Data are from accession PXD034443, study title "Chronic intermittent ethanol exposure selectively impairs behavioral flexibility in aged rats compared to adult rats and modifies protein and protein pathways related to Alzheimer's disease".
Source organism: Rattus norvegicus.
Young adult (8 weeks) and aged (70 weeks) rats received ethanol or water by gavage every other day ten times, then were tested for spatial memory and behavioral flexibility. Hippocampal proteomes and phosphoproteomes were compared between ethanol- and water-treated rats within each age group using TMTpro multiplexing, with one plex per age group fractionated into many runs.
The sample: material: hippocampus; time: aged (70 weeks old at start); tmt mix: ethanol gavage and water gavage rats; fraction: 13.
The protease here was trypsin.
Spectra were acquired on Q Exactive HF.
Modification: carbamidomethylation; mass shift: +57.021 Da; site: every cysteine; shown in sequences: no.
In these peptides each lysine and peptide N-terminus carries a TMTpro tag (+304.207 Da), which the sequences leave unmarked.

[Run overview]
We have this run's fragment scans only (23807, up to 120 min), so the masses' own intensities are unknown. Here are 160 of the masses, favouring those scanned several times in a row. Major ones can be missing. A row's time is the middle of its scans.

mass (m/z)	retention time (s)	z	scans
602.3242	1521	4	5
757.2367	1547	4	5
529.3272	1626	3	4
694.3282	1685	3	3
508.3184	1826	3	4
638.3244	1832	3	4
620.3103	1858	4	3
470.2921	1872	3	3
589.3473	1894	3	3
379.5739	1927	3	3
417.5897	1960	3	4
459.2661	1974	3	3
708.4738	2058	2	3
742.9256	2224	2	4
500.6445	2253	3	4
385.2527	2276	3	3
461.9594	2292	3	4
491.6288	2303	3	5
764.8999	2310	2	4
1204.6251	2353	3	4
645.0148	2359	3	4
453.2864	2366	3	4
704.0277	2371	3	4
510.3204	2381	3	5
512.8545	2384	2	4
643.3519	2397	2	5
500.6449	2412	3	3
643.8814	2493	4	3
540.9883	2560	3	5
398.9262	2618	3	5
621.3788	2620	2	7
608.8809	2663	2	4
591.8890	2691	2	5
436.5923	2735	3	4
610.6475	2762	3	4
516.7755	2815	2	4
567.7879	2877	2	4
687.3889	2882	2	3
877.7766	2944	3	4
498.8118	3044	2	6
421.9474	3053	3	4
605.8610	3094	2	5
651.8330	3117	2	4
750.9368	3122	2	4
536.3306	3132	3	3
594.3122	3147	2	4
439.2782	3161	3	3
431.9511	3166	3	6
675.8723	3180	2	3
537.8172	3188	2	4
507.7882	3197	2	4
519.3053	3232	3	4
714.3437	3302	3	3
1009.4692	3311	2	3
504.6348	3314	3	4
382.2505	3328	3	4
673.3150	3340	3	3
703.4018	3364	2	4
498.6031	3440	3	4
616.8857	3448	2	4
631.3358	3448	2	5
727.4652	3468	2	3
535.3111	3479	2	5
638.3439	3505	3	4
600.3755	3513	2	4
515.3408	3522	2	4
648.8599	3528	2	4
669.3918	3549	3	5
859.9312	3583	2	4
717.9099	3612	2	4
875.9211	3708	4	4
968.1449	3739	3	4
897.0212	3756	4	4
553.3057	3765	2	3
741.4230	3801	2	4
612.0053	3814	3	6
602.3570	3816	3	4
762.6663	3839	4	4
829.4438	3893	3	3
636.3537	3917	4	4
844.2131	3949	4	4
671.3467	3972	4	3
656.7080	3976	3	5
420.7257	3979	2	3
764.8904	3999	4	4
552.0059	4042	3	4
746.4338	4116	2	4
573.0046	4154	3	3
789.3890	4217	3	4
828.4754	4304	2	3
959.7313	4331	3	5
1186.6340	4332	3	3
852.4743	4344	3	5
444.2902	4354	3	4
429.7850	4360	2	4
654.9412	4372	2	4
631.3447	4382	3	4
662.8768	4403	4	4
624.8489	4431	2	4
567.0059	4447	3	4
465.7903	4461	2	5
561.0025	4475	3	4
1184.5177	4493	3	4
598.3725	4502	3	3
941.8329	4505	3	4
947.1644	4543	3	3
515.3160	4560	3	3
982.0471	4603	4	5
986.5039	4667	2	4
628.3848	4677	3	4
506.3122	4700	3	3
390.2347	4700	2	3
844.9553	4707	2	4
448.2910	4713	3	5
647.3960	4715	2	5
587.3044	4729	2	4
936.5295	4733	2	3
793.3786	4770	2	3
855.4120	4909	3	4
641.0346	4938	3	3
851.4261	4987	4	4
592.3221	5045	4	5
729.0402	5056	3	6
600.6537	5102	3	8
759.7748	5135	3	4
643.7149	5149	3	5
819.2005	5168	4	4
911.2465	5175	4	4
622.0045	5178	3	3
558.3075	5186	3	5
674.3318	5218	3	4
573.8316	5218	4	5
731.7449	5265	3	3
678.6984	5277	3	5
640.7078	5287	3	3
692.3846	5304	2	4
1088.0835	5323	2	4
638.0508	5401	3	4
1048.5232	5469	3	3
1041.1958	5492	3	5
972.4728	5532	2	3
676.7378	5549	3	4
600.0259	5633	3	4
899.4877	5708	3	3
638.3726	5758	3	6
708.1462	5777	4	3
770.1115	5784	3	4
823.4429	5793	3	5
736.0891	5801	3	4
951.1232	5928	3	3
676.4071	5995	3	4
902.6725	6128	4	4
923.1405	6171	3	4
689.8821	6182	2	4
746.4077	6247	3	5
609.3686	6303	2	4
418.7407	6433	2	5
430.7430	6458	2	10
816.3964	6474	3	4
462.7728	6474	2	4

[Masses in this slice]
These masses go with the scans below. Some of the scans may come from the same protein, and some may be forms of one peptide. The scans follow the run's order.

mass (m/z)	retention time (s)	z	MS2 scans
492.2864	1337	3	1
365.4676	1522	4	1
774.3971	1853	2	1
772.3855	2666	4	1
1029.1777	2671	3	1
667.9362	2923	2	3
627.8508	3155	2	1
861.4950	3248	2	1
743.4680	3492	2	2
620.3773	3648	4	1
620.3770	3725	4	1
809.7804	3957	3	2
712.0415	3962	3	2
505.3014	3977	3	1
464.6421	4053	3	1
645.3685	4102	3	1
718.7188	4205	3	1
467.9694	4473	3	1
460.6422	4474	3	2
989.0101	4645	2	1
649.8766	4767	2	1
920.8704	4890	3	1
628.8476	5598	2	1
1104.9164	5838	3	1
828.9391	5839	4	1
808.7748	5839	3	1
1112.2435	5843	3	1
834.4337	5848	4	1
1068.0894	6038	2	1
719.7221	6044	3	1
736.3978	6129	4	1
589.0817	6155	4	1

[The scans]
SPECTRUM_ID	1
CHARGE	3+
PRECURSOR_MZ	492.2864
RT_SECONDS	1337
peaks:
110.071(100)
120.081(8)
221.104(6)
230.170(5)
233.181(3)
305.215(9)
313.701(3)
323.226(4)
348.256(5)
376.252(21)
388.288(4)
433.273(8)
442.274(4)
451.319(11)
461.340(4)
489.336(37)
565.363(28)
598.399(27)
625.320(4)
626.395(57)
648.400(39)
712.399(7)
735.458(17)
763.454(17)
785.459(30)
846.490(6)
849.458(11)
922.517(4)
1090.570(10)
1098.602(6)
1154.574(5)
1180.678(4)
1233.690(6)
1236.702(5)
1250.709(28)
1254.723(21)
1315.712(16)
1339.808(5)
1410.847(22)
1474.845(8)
Leading candidate: ALHHM[Oxidation]NK
Estimated confidence: 0.99
Source protein: Metabotropic glutamate receptor 7 (Grm7, P35400)
Assignments: y1 451.32, y2 565.36, y3 712.40, y4 849.46, b1 376.25, b2 489.34, b3 626.40, b3++ 313.70, b4 763.45, y3-CH4SO 648.40, y4-CH4SO 785.46, y5-CH4SO 922.52, b5-CH4SO 846.49, a1 348.26, a2 461.34, a3 598.40, a4 735.46, precursor 1474.85, immonium H 110.07, tag ion 305.22

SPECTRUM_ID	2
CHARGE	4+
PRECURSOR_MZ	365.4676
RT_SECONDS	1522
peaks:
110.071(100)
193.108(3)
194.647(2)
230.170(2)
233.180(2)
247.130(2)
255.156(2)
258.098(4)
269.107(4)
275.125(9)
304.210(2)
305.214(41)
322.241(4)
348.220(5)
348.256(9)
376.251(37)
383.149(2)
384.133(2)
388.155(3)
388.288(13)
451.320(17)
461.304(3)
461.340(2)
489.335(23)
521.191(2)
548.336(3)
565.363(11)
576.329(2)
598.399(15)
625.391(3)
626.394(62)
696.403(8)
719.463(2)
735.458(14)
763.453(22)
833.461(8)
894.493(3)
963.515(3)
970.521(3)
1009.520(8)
Compared with scan 1, the neutral mass is about 16.00 Da lighter. Shared peaks include that scan's b1, b2, b3, b4, y1 and y2. Moved by the same mass: that scan's y3 to 696.40, y4 to 833.46.
Leading candidate: ALHHMNK
Estimated confidence: 0.99
Source protein: Metabotropic glutamate receptor 7 (Grm7, P35400)
Assignments: y1 451.32, y2 565.36, y3 696.40, y4 833.46, y5 970.52, b1 376.25, b2 489.34, b3 626.39, b4 763.45, b4+++ 255.16, b5 894.49, y2-NH3 548.34, a1 348.26, a2 461.34, a3 598.40, a4 735.46, int HH-CO 247.13, int HM 269.11, int HH 275.13, int HMN 383.15, immonium H 110.07, tag ion 305.21

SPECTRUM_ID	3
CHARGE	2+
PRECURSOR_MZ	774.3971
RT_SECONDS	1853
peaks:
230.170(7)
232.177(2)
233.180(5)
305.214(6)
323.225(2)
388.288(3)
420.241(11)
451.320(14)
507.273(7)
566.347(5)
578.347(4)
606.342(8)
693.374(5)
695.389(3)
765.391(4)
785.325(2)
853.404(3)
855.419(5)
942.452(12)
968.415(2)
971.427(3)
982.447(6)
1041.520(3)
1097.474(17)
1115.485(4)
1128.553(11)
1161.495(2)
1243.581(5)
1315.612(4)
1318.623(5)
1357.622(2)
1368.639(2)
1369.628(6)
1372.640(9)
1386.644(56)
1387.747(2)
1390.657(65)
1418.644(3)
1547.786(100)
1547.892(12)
Leading candidate: DSVSCEDK
Estimated confidence: 0.99
Source protein: Dystonin (Dst, A0A8I5ZQD4)
Assignments: y1 451.32, y2 566.35, y3 695.39, y4 855.42, y5 942.45, y6 1041.52, y7 1128.55, b1 420.24, b2 507.27, b3 606.34, b4 693.37, b5 853.40, b6 982.45, b7 1097.47, a3 578.35, precursor-H2O++ 765.39, precursor 1547.79, tag ion 305.21

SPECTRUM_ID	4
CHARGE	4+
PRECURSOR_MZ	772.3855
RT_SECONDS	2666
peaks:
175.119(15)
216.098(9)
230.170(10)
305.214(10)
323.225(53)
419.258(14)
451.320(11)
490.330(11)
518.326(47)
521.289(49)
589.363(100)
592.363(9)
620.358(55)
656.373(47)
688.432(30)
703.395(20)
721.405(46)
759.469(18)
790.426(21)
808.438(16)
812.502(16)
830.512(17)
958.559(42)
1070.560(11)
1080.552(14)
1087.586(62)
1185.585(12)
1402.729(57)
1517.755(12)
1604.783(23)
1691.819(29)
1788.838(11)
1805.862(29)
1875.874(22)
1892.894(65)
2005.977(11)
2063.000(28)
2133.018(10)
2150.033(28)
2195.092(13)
Leading candidate: SEVTSQSGLSNSSDSLDSSTRPPSVTR via the M+1 peak
Estimated confidence: 0.99
Source protein: Disks large-associated protein 4 (Dlgap4, P97839)
Assignments: y1 175.12, y6 656.37, y10 1087.59, y13 1402.73, y14 1517.76, y15 1604.78, y16 1691.82, y17 1805.86, y18 1892.89, y19 2005.98, y20 2063.00, y21 2150.03, b2 521.29, b3 620.36, b4 721.41, b5 808.44, b8 1080.55, y10-NH3 1070.56, y11-NH3 1185.59, y17-NH3 1788.84, y18-NH3 1875.87, y21-NH3 2133.02, b4-H2O 703.40, b5-H2O 790.43, a3 592.36, int SQ 216.10, tag ion 305.21

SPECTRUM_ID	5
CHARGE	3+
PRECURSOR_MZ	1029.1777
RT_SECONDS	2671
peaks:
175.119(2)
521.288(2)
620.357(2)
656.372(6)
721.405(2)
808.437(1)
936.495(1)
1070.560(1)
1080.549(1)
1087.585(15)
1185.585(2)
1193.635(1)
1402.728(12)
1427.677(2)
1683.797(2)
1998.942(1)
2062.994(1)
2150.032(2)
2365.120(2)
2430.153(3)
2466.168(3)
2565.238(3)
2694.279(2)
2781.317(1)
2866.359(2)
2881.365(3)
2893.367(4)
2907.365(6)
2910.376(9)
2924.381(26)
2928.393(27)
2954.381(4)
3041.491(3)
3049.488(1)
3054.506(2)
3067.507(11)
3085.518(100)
Leading candidate: SEVTSQSGLSNSSDSLDSSTRPPSVTR
Estimated confidence: 0.99
Source protein: Disks large-associated protein 4 (Dlgap4, P97839)
Assignments: y1 175.12, y6 656.37, y10 1087.59, y13 1402.73, y20 2062.99, y21 2150.03, y23 2365.12, y24 2466.17, y25 2565.24, y26 2694.28, b2 521.29, b3 620.36, b4 721.41, b5 808.44, b6 936.50, b8 1080.55, b9 1193.64, b14 1683.80, b17 1998.94, b21 2430.15, y10-NH3 1070.56, y11-NH3 1185.59, precursor 3085.52

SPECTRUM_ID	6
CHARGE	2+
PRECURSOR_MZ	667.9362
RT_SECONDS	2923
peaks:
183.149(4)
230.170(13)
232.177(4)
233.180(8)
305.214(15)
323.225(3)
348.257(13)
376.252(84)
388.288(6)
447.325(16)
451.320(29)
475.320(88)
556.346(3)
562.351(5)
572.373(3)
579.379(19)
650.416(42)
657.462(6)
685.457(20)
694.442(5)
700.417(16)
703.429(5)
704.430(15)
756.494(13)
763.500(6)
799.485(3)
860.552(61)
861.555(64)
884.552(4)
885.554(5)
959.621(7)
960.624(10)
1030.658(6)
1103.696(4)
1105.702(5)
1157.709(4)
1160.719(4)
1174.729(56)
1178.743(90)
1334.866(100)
Leading candidate: AVPIAQK
Estimated confidence: 0.99
Source protein: Diablo IAP-binding mitochondrial protein (Diablol1, D4A7Z5)
Assignments: y1 451.32, y2 579.38, y3 650.42, y4 763.50, y5 860.55, y6 959.62, b1 376.25, b2 475.32, b3 572.37, b4 685.46, b5 756.49, b6 884.55, y2-NH3 562.35, a1 348.26, a2 447.33, a4 657.46, precursor 1334.87, tag ion 305.21, y5 M+1 861.56

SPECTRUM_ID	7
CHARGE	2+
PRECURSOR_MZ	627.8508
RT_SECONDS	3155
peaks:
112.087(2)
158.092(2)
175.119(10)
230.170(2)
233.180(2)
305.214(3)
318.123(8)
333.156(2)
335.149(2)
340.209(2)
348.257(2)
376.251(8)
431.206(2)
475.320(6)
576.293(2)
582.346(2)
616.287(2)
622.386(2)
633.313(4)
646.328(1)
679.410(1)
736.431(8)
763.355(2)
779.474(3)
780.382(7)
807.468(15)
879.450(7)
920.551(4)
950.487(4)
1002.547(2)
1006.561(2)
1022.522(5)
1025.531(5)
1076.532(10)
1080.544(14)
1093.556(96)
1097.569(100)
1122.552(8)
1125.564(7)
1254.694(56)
Leading candidate: AVFGGAICR
Estimated confidence: 0.99
Source protein: Inositol polyphosphate-4-phosphatase type I A (Inpp4a, Q62784)
Assignments: y1 175.12, y2 335.15, y5 576.29, y6 633.31, y7 780.38, y8 879.45, b1 376.25, b2 475.32, b3 622.39, b4 679.41, b5 736.43, b6 807.47, b7 920.55, y1-NH3 158.09, y2-NH3 318.12, y3-NH3 431.21, y6-NH3 616.29, y7-NH3 763.36, a1 348.26, a6 779.47, precursor 1254.69, int FGGA 333.16, immonium R-NH3 112.09, tag ion 305.21

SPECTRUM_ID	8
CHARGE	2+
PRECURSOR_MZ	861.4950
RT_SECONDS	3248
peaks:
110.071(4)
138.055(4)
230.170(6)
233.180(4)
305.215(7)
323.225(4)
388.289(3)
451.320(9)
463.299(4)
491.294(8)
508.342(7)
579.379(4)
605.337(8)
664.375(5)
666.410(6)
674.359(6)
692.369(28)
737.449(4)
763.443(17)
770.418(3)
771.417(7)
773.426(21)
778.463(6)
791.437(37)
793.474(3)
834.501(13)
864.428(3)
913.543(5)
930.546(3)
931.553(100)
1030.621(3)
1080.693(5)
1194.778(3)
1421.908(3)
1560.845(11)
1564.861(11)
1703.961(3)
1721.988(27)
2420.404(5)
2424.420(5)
Leading candidate: WNSVPPASAGK
Estimated confidence: 0.99
Source protein: Protein LYRIC (Mtdh, Q9Z1W6)
Assignments: y1 451.32, y2 508.34, y3 579.38, y4 666.41, y5 737.45, y6 834.50, y7 931.55, y8 1030.62, b1 491.29, b2 605.34, b3 692.37, b4 791.44, y7-H2O 913.54, b3-H2O 674.36, b4-H2O 773.43, a1 463.30, a3 664.38, a4 763.44, precursor 1721.99, tag ion 305.22

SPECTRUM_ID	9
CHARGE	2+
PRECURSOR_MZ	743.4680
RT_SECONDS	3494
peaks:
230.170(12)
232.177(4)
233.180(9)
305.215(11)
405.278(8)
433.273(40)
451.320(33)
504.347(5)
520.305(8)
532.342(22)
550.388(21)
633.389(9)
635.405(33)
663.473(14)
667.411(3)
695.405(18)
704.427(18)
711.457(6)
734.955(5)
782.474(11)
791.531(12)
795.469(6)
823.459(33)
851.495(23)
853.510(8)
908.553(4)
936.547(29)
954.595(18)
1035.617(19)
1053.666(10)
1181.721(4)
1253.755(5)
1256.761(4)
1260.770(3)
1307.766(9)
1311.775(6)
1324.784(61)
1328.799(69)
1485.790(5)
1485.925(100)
Leading candidate: QVYQIVK
Estimated confidence: 0.90
Assignments: y1 451.32, y2 550.39, y3 663.47, y4 791.53, y5 954.60, y6 1053.67, b1 433.27, b2 532.34, b3 695.41, b4 823.46, b5 936.55, b6 1035.62, a1 405.28, a2 504.35, a3 667.41, a4 795.47, a5 908.55, precursor-NH3++ 734.96, precursor 1485.93, tag ion 305.22

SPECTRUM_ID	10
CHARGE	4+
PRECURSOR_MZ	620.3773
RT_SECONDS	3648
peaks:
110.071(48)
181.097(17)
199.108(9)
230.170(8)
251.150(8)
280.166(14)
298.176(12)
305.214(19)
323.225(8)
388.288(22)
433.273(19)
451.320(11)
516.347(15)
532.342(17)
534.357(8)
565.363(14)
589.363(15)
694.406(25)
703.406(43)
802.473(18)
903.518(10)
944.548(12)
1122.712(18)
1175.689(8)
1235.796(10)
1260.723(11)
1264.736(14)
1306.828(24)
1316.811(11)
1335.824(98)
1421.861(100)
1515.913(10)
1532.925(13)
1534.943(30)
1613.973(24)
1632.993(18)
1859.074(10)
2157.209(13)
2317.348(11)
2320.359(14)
Leading candidate: KLGSQLADLHLENK
Estimated confidence: 0.99
Source protein: protein-ribulosamine 3-kinase (Fn3krp, F7F739)
Assignments: y1 451.32, y2 565.36, y3 694.41, y5 944.55, b5 1122.71, b6 1235.80, b7 1306.83, b8 1421.86, b9 1534.94, immonium H 110.07, tag ion 305.21

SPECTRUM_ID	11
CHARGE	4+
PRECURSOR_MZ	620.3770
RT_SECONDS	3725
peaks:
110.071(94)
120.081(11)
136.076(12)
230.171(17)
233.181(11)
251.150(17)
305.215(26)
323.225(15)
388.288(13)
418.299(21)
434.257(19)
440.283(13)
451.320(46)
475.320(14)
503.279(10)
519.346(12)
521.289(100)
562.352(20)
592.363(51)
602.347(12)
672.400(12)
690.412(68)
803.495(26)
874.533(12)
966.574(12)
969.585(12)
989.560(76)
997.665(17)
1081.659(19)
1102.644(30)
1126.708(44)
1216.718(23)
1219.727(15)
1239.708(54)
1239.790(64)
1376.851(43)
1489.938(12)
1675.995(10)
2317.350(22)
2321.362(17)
Leading candidate: LGSQLADLHLENKK
Estimated confidence: 0.99
Source protein: protein-ribulosamine 3-kinase (Fn3krp, F7F739)
Assignments: y1 451.32, y3 997.67, y4 1126.71, y5 1239.79, y6 1376.85, y7 1489.94, y9 1676.00, b1 418.30, b2 475.32, b3 562.35, b4 690.41, b5 803.50, b6 874.53, b7 989.56, b8 1102.64, b9 1239.71, b4-H2O 672.40, int LH 251.15, immonium H 110.07, tag ion 305.22

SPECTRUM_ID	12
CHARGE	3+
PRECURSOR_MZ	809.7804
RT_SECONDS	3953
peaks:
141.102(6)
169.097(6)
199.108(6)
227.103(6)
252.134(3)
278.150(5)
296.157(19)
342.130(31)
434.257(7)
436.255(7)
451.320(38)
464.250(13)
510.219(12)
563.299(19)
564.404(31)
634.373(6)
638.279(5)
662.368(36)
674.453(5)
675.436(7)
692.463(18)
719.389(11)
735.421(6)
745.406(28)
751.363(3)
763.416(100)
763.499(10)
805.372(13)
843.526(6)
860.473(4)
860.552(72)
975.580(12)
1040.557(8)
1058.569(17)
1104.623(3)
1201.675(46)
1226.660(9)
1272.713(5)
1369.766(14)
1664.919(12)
Leading candidate: EEVTPPTPAPEDPAQLK
Estimated confidence: 0.99
Source protein: Protein LYRIC (Mtdh, Q9Z1W6)
Assignments: y1 451.32, y2 564.40, y3 692.46, y4 763.50, y5 860.55, y6 975.58, y7 1104.62, y8 1201.68, y9 1272.71, y10 1369.77, y13 1664.92, b1 434.26, b2 563.30, b3 662.37, b4 763.42, b5 860.47, b7 1058.57, b9 1226.66, y3-H2O 674.45, y3-NH3 675.44, y5-NH3 843.53, b4-H2O 745.41, b7-H2O 1040.56, a3 634.37, a4 735.42, int PA-CO 141.10, int PA 169.10, int TP 199.11, int PE 227.10, int PED 342.13, int PPTPA 464.25, int PAPED 510.22, int PEDPAQ 638.28

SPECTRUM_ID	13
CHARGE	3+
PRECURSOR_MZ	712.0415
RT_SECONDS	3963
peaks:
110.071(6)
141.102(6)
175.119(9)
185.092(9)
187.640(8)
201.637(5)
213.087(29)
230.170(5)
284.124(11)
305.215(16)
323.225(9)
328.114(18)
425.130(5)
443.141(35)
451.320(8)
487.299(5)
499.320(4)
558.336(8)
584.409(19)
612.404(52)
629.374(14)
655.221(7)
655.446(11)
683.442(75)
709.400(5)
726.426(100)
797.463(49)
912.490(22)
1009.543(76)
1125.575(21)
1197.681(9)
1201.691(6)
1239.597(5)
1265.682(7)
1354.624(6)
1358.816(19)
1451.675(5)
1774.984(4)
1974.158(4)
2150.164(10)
Leading candidate: PPLAPDDDPDAPAAQLAR
Estimated confidence: 0.99
Source protein: ProSAAS (Pcsk1n, Q9QXU9)
Assignments: y1 175.12, y4 487.30, y5 558.34, y6 629.37, y7 726.43, y8 797.46, y9 912.49, y10 1009.54, y12 1239.60, y13 1354.62, y14 1451.68, b2 499.32, b3 612.40, b4 683.44, b8 1125.58, y7-NH3 709.40, a3 584.41, a4 655.45, int PD-CO 185.09, int PD 213.09, int APD 284.12, int PDD 328.11, int PDDD 443.14, int PDDDPD 655.22, tag ion 305.22

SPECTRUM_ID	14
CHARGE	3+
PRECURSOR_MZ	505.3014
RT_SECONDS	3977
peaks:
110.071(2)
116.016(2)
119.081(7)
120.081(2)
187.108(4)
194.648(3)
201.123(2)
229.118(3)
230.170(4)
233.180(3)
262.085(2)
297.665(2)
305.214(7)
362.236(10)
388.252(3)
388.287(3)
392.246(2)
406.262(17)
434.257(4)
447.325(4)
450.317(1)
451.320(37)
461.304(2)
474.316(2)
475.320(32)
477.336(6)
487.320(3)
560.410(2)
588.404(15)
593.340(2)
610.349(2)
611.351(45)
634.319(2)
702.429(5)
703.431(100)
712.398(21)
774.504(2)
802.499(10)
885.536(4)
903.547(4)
Leading candidate: GLLDVTCK
Estimated confidence: 0.99
Source protein: S-phase kinase-associated protein 1 (Skp1, Q6PEC4)
Assignments: y1 451.32, y2 611.35, y3 712.40, b1 362.24, b2 475.32, b3 588.40, b4 703.43, b5 802.50, b6 903.55, y2-H2O 593.34, y2-NH3++ 297.67, b6-H2O 885.54, a2 447.33, a3 560.41, a5 774.50, int VT 201.12, int LD 229.12, int TC 262.09, tag ion 305.21

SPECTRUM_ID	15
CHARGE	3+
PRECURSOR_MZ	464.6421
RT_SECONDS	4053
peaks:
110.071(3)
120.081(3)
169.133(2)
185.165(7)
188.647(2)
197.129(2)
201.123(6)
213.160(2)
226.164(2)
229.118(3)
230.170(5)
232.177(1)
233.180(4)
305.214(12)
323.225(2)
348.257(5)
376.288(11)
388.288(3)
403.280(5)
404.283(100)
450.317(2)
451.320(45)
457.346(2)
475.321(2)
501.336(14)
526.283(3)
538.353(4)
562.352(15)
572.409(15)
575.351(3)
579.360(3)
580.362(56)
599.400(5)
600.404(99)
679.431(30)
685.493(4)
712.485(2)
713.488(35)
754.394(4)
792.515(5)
Leading candidate: VPVIVEK
Estimated confidence: 0.99
Source protein: Gamma-aminobutyric acid receptor-associated protein (Gabarap, P60517) (or a close relative)
Assignments: y1 451.32, y1++ 226.16, y2 580.36, y3 679.43, y4 792.52, b1 404.28, b2 501.34, b3 600.40, b4 713.49, y2-H2O 562.35, a1 376.29, a3 572.41, a4 685.49, int PV-CO 169.13, int VI-CO 185.17, int PV 197.13, int VE-CO 201.12, int VI 213.16, int VE 229.12, tag ion 305.21

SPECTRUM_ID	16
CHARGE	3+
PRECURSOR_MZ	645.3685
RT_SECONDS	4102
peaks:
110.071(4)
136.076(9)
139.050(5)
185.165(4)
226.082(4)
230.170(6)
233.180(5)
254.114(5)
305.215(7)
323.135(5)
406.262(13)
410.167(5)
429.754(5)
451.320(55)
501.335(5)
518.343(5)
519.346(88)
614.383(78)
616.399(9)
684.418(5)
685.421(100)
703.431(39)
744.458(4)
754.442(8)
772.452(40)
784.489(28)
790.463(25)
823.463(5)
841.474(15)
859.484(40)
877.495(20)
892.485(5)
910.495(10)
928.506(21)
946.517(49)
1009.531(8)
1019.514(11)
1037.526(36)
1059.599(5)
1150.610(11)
Leading candidate: TLPSSSCLVAYK
Estimated confidence: 0.99
Source protein: Disks large-associated protein 4 (Dlgap4, P97839)
Assignments: y1 451.32, y2 614.38, y3 685.42, y4 784.49, b1 406.26, b2 519.35, b3 616.40, b4 703.43, b5 790.46, b6 877.50, b7 1037.53, b8 1150.61, b2-H2O 501.34, b5-H2O 772.45, b6-H2O 859.48, b7-H2O 1019.51, a7 1009.53, immonium Y 136.08, tag ion 305.22

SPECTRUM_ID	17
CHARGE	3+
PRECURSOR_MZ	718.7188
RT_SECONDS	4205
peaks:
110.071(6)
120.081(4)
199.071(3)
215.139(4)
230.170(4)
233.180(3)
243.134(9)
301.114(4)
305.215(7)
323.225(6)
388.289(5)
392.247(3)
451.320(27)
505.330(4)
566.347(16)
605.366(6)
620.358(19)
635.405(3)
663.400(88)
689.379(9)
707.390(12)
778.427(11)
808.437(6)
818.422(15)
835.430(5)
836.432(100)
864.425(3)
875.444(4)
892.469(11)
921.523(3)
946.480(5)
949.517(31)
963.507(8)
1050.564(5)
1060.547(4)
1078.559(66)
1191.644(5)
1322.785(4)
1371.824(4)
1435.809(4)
Leading candidate: SLDSELEIANDPDK
Estimated confidence: 0.99
Source protein: Dystonin (Dst, A0A8I5ZQD4)
Assignments: y1 451.32, y2 566.35, y3 663.40, y4 778.43, y5 892.47, y6 963.51, b1 392.25, b2 505.33, b3 620.36, b4 707.39, b5 836.43, b6 949.52, b7 1078.56, b8 1191.64, y5-NH3 875.44, y6-NH3 946.48, b4-H2O 689.38, b5-H2O 818.42, b7-H2O 1060.55, a5 808.44, a6 921.52, a7 1050.56, int EL-CO 215.14, int EL 243.13, int AND 301.11, tag ion 305.22

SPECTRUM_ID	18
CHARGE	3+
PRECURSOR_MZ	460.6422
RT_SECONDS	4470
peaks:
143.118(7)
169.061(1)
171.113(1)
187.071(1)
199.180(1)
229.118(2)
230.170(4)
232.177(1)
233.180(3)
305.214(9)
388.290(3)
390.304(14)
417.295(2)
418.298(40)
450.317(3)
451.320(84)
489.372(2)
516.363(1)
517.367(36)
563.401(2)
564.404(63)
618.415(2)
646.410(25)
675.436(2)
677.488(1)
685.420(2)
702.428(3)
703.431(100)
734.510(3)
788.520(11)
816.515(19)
Leading candidate: IVEGILK
Estimated confidence: 0.99
Source protein: Elongin-B (Elob, P62870)
Assignments: y1 451.32, y2 564.40, y3 677.49, y4 734.51, b1 418.30, b2 517.37, b3 646.41, b4 703.43, b5 816.52, b4-H2O 685.42, a1 390.30, a2 489.37, a3 618.42, a4 675.44, a5 788.52, int GI-CO 143.12, int EG-H2O 169.06, int GI 171.11, int EG 187.07, int VE 229.12, tag ion 305.21

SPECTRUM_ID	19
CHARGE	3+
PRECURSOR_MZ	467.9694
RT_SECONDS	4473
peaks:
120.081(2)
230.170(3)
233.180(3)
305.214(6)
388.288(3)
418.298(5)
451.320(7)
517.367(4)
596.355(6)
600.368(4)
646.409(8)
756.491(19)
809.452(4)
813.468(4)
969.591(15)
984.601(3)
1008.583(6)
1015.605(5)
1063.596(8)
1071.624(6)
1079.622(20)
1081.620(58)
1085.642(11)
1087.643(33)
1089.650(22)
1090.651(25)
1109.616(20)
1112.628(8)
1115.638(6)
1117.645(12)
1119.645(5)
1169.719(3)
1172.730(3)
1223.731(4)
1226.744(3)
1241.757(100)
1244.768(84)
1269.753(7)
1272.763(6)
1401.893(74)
Leading candidate: not identified

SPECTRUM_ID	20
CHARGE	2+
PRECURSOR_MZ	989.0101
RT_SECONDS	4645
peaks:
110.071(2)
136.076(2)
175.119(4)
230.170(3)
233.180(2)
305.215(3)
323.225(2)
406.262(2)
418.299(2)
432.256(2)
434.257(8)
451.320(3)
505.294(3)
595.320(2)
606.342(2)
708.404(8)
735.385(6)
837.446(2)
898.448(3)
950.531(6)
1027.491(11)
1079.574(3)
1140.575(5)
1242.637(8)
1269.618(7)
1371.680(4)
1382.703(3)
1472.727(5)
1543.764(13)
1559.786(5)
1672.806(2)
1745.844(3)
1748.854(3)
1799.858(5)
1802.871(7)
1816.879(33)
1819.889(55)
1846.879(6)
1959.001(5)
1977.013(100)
Leading candidate: EATEYEIELYGISR
Estimated confidence: 0.99
Source protein: Tenascin (Tnc, A0A8I6ARC1)
Assignments: y1 175.12, y4 432.26, y5 595.32, y6 708.40, y7 837.45, y8 950.53, y9 1079.57, y10 1242.64, y11 1371.68, y12 1472.73, y13 1543.76, b1 434.26, b2 505.29, b3 606.34, b4 735.39, b5 898.45, b6 1027.49, b7 1140.58, b8 1269.62, b9 1382.70, a1 406.26, precursor 1977.01, immonium Y 136.08, tag ion 305.22

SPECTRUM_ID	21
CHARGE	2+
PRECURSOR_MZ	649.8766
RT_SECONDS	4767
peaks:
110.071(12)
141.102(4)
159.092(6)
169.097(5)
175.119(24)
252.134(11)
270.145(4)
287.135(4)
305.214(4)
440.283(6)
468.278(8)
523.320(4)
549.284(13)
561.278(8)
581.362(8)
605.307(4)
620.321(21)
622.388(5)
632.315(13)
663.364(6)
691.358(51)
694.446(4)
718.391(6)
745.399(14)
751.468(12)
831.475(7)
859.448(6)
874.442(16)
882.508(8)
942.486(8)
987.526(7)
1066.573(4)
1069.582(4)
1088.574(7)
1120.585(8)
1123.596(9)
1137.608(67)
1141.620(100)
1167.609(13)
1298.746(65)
Leading candidate: YIIGMLER
Estimated confidence: 0.99
Source protein: DnaJ heat shock protein family (Hsp40) member C13 (Dnajc13, A0A8I6AFJ7)
Assignments: y1 175.12, y5 605.31, y6 718.39, y7 831.48, b1 468.28, b2 581.36, b3 694.45, b4 751.47, b5 882.51, y2-NH3 287.14, a1 440.28, precursor 1298.75, tag ion 305.21

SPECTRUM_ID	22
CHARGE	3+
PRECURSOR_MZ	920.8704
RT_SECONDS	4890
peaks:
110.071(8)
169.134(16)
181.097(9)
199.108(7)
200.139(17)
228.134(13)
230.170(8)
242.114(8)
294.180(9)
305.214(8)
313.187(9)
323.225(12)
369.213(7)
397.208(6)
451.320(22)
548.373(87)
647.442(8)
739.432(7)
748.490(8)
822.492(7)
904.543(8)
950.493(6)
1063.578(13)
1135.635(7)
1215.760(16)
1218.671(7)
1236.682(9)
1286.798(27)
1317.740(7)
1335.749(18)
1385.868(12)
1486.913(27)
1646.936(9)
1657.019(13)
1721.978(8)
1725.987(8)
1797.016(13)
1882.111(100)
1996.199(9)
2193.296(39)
Leading candidate: none found

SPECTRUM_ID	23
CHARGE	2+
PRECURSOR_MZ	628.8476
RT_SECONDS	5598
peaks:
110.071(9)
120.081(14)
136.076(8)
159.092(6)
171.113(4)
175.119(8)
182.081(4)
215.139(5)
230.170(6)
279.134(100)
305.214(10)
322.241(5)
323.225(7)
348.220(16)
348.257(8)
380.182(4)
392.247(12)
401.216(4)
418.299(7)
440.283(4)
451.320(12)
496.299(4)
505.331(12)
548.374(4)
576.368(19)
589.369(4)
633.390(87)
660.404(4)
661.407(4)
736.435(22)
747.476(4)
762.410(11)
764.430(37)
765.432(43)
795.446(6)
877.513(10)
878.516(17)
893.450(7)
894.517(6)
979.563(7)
Leading candidate: SLAGMLTPY
Estimated confidence: 0.99
Source protein: DnaJ heat shock protein family (Hsp40) member C13 (Dnajc13, A0A8I6AFJ7)
Assignments: y1 182.08, y2 279.13, y3 380.18, b1 392.25, b2 505.33, b3 576.37, b4 633.39, b5 764.43, b6 877.51, a3 548.37, a5 736.44, int LT 215.14, immonium Y 136.08, tag ion 305.21

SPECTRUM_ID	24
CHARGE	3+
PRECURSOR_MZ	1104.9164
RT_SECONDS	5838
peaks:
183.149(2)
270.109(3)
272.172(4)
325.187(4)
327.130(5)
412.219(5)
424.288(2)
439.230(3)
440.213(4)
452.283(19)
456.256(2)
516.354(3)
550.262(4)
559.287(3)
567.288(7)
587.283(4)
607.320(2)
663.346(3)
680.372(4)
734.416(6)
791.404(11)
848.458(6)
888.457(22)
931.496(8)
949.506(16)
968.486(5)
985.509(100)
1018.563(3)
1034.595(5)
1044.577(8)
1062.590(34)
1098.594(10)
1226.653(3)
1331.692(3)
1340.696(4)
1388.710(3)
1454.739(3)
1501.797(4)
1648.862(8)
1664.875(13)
Leading candidate: FPGQNTLPGDGLFPLNNQLPPPSSTFPR
Estimated confidence: 0.99
Source protein: Disks large-associated protein 4 (Dlgap4, P97839)
Assignments: y2 272.17, y5 607.32, y7 791.40, y8 888.46, y9 985.51, y10 1098.59, y11 1226.65, y12 1340.70, y13 1454.74, y15 1664.88, b1 452.28, b4 734.42, b5 848.46, b6 949.51, b7 1062.59, b10 1331.69, b11 1388.71, b12 1501.80, b13 1648.86, y9-NH3 968.49, b6-H2O 931.50, b7-H2O 1044.58, a1 424.29, a7 1034.60, int PGD 270.11, int PLN 325.19, int PGDG 327.13, int PLNN 439.23, int PGDGL 440.21, int PLNNQ 567.29, int PGDGLF 587.28, int PLNNQL 680.37

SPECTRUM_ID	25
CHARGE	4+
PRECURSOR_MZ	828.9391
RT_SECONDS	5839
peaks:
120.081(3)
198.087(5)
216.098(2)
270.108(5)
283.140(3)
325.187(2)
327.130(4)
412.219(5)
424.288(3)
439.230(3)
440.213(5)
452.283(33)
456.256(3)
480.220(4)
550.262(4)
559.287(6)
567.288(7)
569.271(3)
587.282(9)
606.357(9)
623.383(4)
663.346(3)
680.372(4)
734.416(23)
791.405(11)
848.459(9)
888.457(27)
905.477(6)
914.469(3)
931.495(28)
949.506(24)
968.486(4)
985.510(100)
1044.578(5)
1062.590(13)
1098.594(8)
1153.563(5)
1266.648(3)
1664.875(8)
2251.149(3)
Same neutral mass as scan 24, at another charge and at about the same time. The peaks in common include scan 24's b5, b6, b7, y7, y8, y9, y10 and y15.
Leading candidate: FPGQNTLPGDGLFPLNNQLPPPSSTFPR
Estimated confidence: 0.90
Source protein: Disks large-associated protein 4 (Dlgap4, P97839)
Assignments: y7 791.41, y8 888.46, y9 985.51, y10 1098.59, y15 1664.88, y21 2251.15, b1 452.28, b3 606.36, b4 734.42, b5 848.46, b6 949.51, b7 1062.59, y9-NH3 968.49, b6-H2O 931.50, b7-H2O 1044.58, a1 424.29, int NT-H2O 198.09, int NT 216.10, int PGD 270.11, int PGQ 283.14, int PLN 325.19, int PGDG 327.13, int PLNN 439.23, int PGDGL 440.21, int PLNNQ 567.29, int PGDGLF 587.28, int PLNNQL 680.37, immonium F 120.08

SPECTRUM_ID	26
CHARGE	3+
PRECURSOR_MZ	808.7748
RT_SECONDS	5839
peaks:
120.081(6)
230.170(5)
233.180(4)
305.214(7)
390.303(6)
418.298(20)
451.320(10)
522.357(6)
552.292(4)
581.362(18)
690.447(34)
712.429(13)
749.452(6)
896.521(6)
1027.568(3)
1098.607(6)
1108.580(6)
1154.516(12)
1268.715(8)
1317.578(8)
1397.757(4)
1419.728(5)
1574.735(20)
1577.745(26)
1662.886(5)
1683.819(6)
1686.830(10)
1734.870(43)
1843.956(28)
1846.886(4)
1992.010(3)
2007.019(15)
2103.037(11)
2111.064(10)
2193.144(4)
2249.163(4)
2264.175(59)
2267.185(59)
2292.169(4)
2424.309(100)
Leading candidate: LYPAFMEGIALSDPAAK with a sodium ion in place of a proton (+21.982 Da); the site is not settled
Estimated confidence: 0.90
Source protein: Active breakpoint cluster region-related protein (Abr, A0A0G2JTR4)
Assignments: y1 451.32, y2 522.36, y4 690.45, y8 1098.61, y10 1268.72, y15 1843.96, y16 2007.02, b1 418.30, b2 581.36, b4 749.45, b5 896.52, b6 1027.57, b10 1397.76, b13 1734.87, a1 390.30, precursor 2424.31, immonium F 120.08, tag ion 305.21

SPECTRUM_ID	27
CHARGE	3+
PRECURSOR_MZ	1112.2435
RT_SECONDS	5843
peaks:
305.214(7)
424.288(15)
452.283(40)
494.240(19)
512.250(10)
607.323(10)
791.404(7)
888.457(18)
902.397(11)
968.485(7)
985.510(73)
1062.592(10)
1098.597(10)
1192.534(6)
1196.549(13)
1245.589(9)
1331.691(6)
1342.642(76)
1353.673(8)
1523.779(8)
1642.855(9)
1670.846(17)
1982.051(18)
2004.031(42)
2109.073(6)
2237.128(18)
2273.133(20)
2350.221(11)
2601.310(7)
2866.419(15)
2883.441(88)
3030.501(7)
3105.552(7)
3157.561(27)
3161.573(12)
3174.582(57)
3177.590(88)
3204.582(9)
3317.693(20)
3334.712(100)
Leading candidate: FPGQNTLPGDGLFPLNNQLPPPSSTFPR plus a sodium ion in place of a proton (+21.982 Da), site not determined
Estimated confidence: 0.40
Next best: anything else (0.60)
Source protein: Disks large-associated protein 4 (Dlgap4, P97839), if the peptide is right
Assignments: y5 607.32, y7 791.40, y8 888.46, y9 985.51, y10 1098.60, y18 1982.05, y21 2273.13, y24 2601.31, y27 2883.44, b1 452.28, b7 1062.59, b10 1353.67, b12 1523.78, b13 1670.85, b17 2109.07, b18 2237.13, b19 2350.22, y9-NH3 968.49, y27-NH3 2866.42, a1 424.29, a13 1642.86, precursor 3334.71, tag ion 305.21

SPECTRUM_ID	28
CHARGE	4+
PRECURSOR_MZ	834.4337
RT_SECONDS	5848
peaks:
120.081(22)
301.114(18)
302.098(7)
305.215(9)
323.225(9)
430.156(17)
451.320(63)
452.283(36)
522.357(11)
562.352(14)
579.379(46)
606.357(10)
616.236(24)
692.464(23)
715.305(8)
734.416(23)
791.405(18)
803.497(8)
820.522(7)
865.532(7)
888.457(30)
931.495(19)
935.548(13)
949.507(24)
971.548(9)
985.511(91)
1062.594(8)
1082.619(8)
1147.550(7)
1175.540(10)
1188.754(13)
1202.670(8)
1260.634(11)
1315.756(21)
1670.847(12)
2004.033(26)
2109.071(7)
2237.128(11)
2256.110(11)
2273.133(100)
Leading candidate: FPGQNTLPGDGLFPLNNQLPPPSSTFPR with a sodium ion in place of a proton (+21.982 Da) (unlocalised)
Estimated confidence: 0.40
Next best: anything else (0.60)
Source protein: Disks large-associated protein 4 (Dlgap4, P97839), if the peptide is right
Assignments: y7 791.41, y8 888.46, y9 985.51, y21 2273.13, b1 452.28, b3 606.36, b4 734.42, b6 949.51, b7 1062.59, b13 1670.85, b17 2109.07, b18 2237.13, y21-NH3 2256.11, b6-H2O 931.50, immonium F 120.08, tag ion 305.22

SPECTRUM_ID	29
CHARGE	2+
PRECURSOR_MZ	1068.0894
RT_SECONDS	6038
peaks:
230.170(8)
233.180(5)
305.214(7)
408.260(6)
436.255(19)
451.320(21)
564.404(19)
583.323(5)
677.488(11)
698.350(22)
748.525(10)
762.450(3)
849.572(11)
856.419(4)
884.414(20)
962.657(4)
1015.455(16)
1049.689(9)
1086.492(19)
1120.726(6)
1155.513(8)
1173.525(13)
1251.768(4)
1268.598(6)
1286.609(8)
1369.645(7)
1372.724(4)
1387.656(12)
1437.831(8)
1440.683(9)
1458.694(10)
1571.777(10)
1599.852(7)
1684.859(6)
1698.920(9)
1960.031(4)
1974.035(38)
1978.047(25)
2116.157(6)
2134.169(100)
Leading candidate: MFDGEMASLTAILK
Estimated confidence: 0.99
Source protein: protein-ribulosamine 3-kinase (Fn3krp, F7F739)
Assignments: y1 451.32, y2 564.40, y3 677.49, y4 748.53, y5 849.57, y6 962.66, y7 1049.69, y8 1120.73, y9 1251.77, y11 1437.83, b1 436.26, b2 583.32, b3 698.35, b5 884.41, b6 1015.46, b7 1086.49, b8 1173.53, b9 1286.61, b10 1387.66, b11 1458.69, b12 1571.78, b13 1684.86, b8-H2O 1155.51, b9-H2O 1268.60, b10-H2O 1369.65, b11-H2O 1440.68, a1 408.26, a5 856.42, tag ion 305.21

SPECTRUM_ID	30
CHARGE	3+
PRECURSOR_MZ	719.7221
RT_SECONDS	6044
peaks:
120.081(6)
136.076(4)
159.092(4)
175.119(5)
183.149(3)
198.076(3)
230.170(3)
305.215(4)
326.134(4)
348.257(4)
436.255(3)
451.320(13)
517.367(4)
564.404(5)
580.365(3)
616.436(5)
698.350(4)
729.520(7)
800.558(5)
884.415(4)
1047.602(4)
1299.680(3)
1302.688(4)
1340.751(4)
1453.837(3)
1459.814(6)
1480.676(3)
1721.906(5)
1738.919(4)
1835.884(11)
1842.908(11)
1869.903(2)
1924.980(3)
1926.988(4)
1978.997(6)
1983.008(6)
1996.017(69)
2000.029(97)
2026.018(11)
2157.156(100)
Leading candidate: MFDGEMASLTAILK with a sodium ion in place of a proton (+21.982 Da) (unlocalised)
Estimated confidence: 0.40
Next best: anything else (0.60)
Source protein: protein-ribulosamine 3-kinase (Fn3krp, F7F739), if the peptide is right
Assignments: y1 451.32, y2 564.40, y11 1459.81, y13 1721.91, b1 436.26, b3 698.35, b11 1480.68, precursor 2157.16, immonium F 120.08, tag ion 305.22

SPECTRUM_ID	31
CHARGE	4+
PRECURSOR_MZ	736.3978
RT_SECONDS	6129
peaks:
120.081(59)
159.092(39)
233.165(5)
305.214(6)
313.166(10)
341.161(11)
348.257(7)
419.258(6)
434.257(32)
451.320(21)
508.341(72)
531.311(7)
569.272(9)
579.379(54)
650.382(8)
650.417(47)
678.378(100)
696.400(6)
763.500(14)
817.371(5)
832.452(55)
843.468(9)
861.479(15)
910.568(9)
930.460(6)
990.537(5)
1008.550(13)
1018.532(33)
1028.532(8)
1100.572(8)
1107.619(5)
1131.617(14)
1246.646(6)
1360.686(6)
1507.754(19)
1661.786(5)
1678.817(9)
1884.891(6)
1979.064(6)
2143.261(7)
Leading candidate: EPFPGWIDNFNGPSGLFIAAGK
Estimated confidence: 0.99
Source protein: Fatty acyl-CoA reductase 1 (Far1, Q66H50)
Assignments: y1 451.32, y2 508.34, y3 579.38, y4 650.42, y5 763.50, y6 910.57, b1 434.26, b2 531.31, b3 678.38, b5 832.45, b6 1018.53, b7 1131.62, b8 1246.65, b9 1360.69, b10 1507.75, b12 1678.82, b12-NH3 1661.79, a3 650.38, a6 990.54, int PGW 341.16, int PGWID 569.27, immonium F 120.08, immonium W 159.09, tag ion 305.21

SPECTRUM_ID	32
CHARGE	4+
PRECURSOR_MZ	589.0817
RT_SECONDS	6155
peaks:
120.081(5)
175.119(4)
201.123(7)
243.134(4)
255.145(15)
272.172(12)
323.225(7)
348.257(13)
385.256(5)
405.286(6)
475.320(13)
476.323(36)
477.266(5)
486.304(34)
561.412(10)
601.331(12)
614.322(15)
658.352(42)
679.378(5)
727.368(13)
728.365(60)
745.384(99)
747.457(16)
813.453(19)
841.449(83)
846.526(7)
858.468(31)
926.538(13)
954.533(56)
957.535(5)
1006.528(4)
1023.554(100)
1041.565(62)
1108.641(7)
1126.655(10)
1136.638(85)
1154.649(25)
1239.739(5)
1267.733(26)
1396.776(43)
Leading candidate: DGHNLISLLEVLSGDTLPR
Estimated confidence: 0.99
Source protein: Dystonin (Dst, A0A8I5ZQD4)
Assignments: y1 175.12, y2 272.17, y3 385.26, y4 486.30, y5 601.33, y6 658.35, y7 745.38, y8 858.47, y9 957.54, b2 477.27, b3 614.32, b4 728.37, b5 841.45, b6 954.53, b7 1041.57, b8 1154.65, b9 1267.73, b10 1396.78, y2-NH3 255.15, y7-H2O 727.37, b7-H2O 1023.55, b8-H2O 1136.64, a5 813.45, a6 926.54, a8 1126.66, a9 1239.74, int IS 201.12, int LE 243.13

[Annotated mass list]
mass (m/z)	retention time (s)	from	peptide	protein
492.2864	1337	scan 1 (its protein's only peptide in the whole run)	ALHHM[Oxidation]NK	Grm7 (rests on one peptide)
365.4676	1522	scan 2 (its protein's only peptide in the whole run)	ALHHMNK	Grm7 (rests on one peptide)
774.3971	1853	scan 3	DSVSCEDK	Dst
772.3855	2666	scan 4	SEVTSQSGLSNSSDSLDSSTRPPSVTR via the M+1 peak	Dlgap4
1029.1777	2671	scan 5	SEVTSQSGLSNSSDSLDSSTRPPSVTR	Dlgap4
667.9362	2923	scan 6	AVPIAQK	Diablol1
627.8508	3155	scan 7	AVFGGAICR	Inpp4a
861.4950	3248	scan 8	WNSVPPASAGK	Mtdh
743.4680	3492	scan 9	QVYQIVK	-
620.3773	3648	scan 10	KLGSQLADLHLENK	Fn3krp
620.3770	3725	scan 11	LGSQLADLHLENKK	Fn3krp
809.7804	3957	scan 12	EEVTPPTPAPEDPAQLK	Mtdh
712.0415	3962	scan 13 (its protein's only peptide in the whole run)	PPLAPDDDPDAPAAQLAR	Pcsk1n (rests on one peptide)
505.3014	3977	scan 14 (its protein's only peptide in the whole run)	GLLDVTCK	Skp1 (rests on one peptide)
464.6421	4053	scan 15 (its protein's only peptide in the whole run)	VPVIVEK	Gabarap (or a close relative) (rests on one peptide)
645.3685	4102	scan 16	TLPSSSCLVAYK	Dlgap4
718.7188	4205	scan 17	SLDSELEIANDPDK	Dst
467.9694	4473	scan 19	not assigned	-
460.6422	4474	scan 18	IVEGILK	Elob
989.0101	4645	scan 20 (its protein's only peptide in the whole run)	EATEYEIELYGISR	Tnc (rests on one peptide)
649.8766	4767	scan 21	YIIGMLER	Dnajc13
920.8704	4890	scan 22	not assigned	-
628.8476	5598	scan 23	SLAGMLTPY	Dnajc13
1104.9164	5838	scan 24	FPGQNTLPGDGLFPLNNQLPPPSSTFPR	Dlgap4
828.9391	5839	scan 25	FPGQNTLPGDGLFPLNNQLPPPSSTFPR	Dlgap4
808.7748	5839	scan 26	LYPAFMEGIALSDPAAK with a sodium ion in place of a proton (+21.982 Da); the site is not settled	Abr
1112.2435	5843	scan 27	FPGQNTLPGDGLFPLNNQLPPPSSTFPR and a sodium ion in place of a proton (+21.982 Da), position not fixed by the fragments (only a guess)	Dlgap4, if the peptide is right
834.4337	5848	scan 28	FPGQNTLPGDGLFPLNNQLPPPSSTFPR with a sodium ion in place of a proton (+21.982 Da) (unlocalised) (only a guess)	Dlgap4, if the peptide is right
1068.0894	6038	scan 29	MFDGEMASLTAILK	Fn3krp
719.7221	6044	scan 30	MFDGEMASLTAILK + a sodium ion in place of a proton (+21.982 Da) (site open) (only a guess)	Fn3krp, if the peptide is right
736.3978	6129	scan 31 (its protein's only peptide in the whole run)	EPFPGWIDNFNGPSGLFIAAGK	Far1 (rests on one peptide)
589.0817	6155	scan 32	DGHNLISLLEVLSGDTLPR	Dst

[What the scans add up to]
- Scans 3, 17 and 32: 3 peptides of Dystonin (Dst, A0A8I5ZQD4). These scans cover residues 243-261, 574-581 and 6819-6832 of its 7701 residues.
- Scans 4, 5, 16, 24 and 25: 3 peptides of Disks large-associated protein 4 (Dlgap4, P97839). These scans cover residues 46-73, 547-558 and 597-623 of its 992 residues. Scans 27 and 28 may belong here too.
- Scans 8 and 12: 2 peptides of Protein LYRIC (Mtdh, Q9Z1W6). These scans cover residues 90-106 and 303-313 of its 581 residues.
- Scans 10, 11 and 29: 3 peptides of protein-ribulosamine 3-kinase (Fn3krp, F7F739). These scans cover residues 577-590 and 628-642 of its 835 residues. Scan 30 may belong here too.
- Scans 21 and 23: 2 peptides of DnaJ heat shock protein family (Hsp40) member C13 (Dnajc13, A0A8I6AFJ7). These scans cover residues 904-911 and 1616-1624 of its 2251 residues.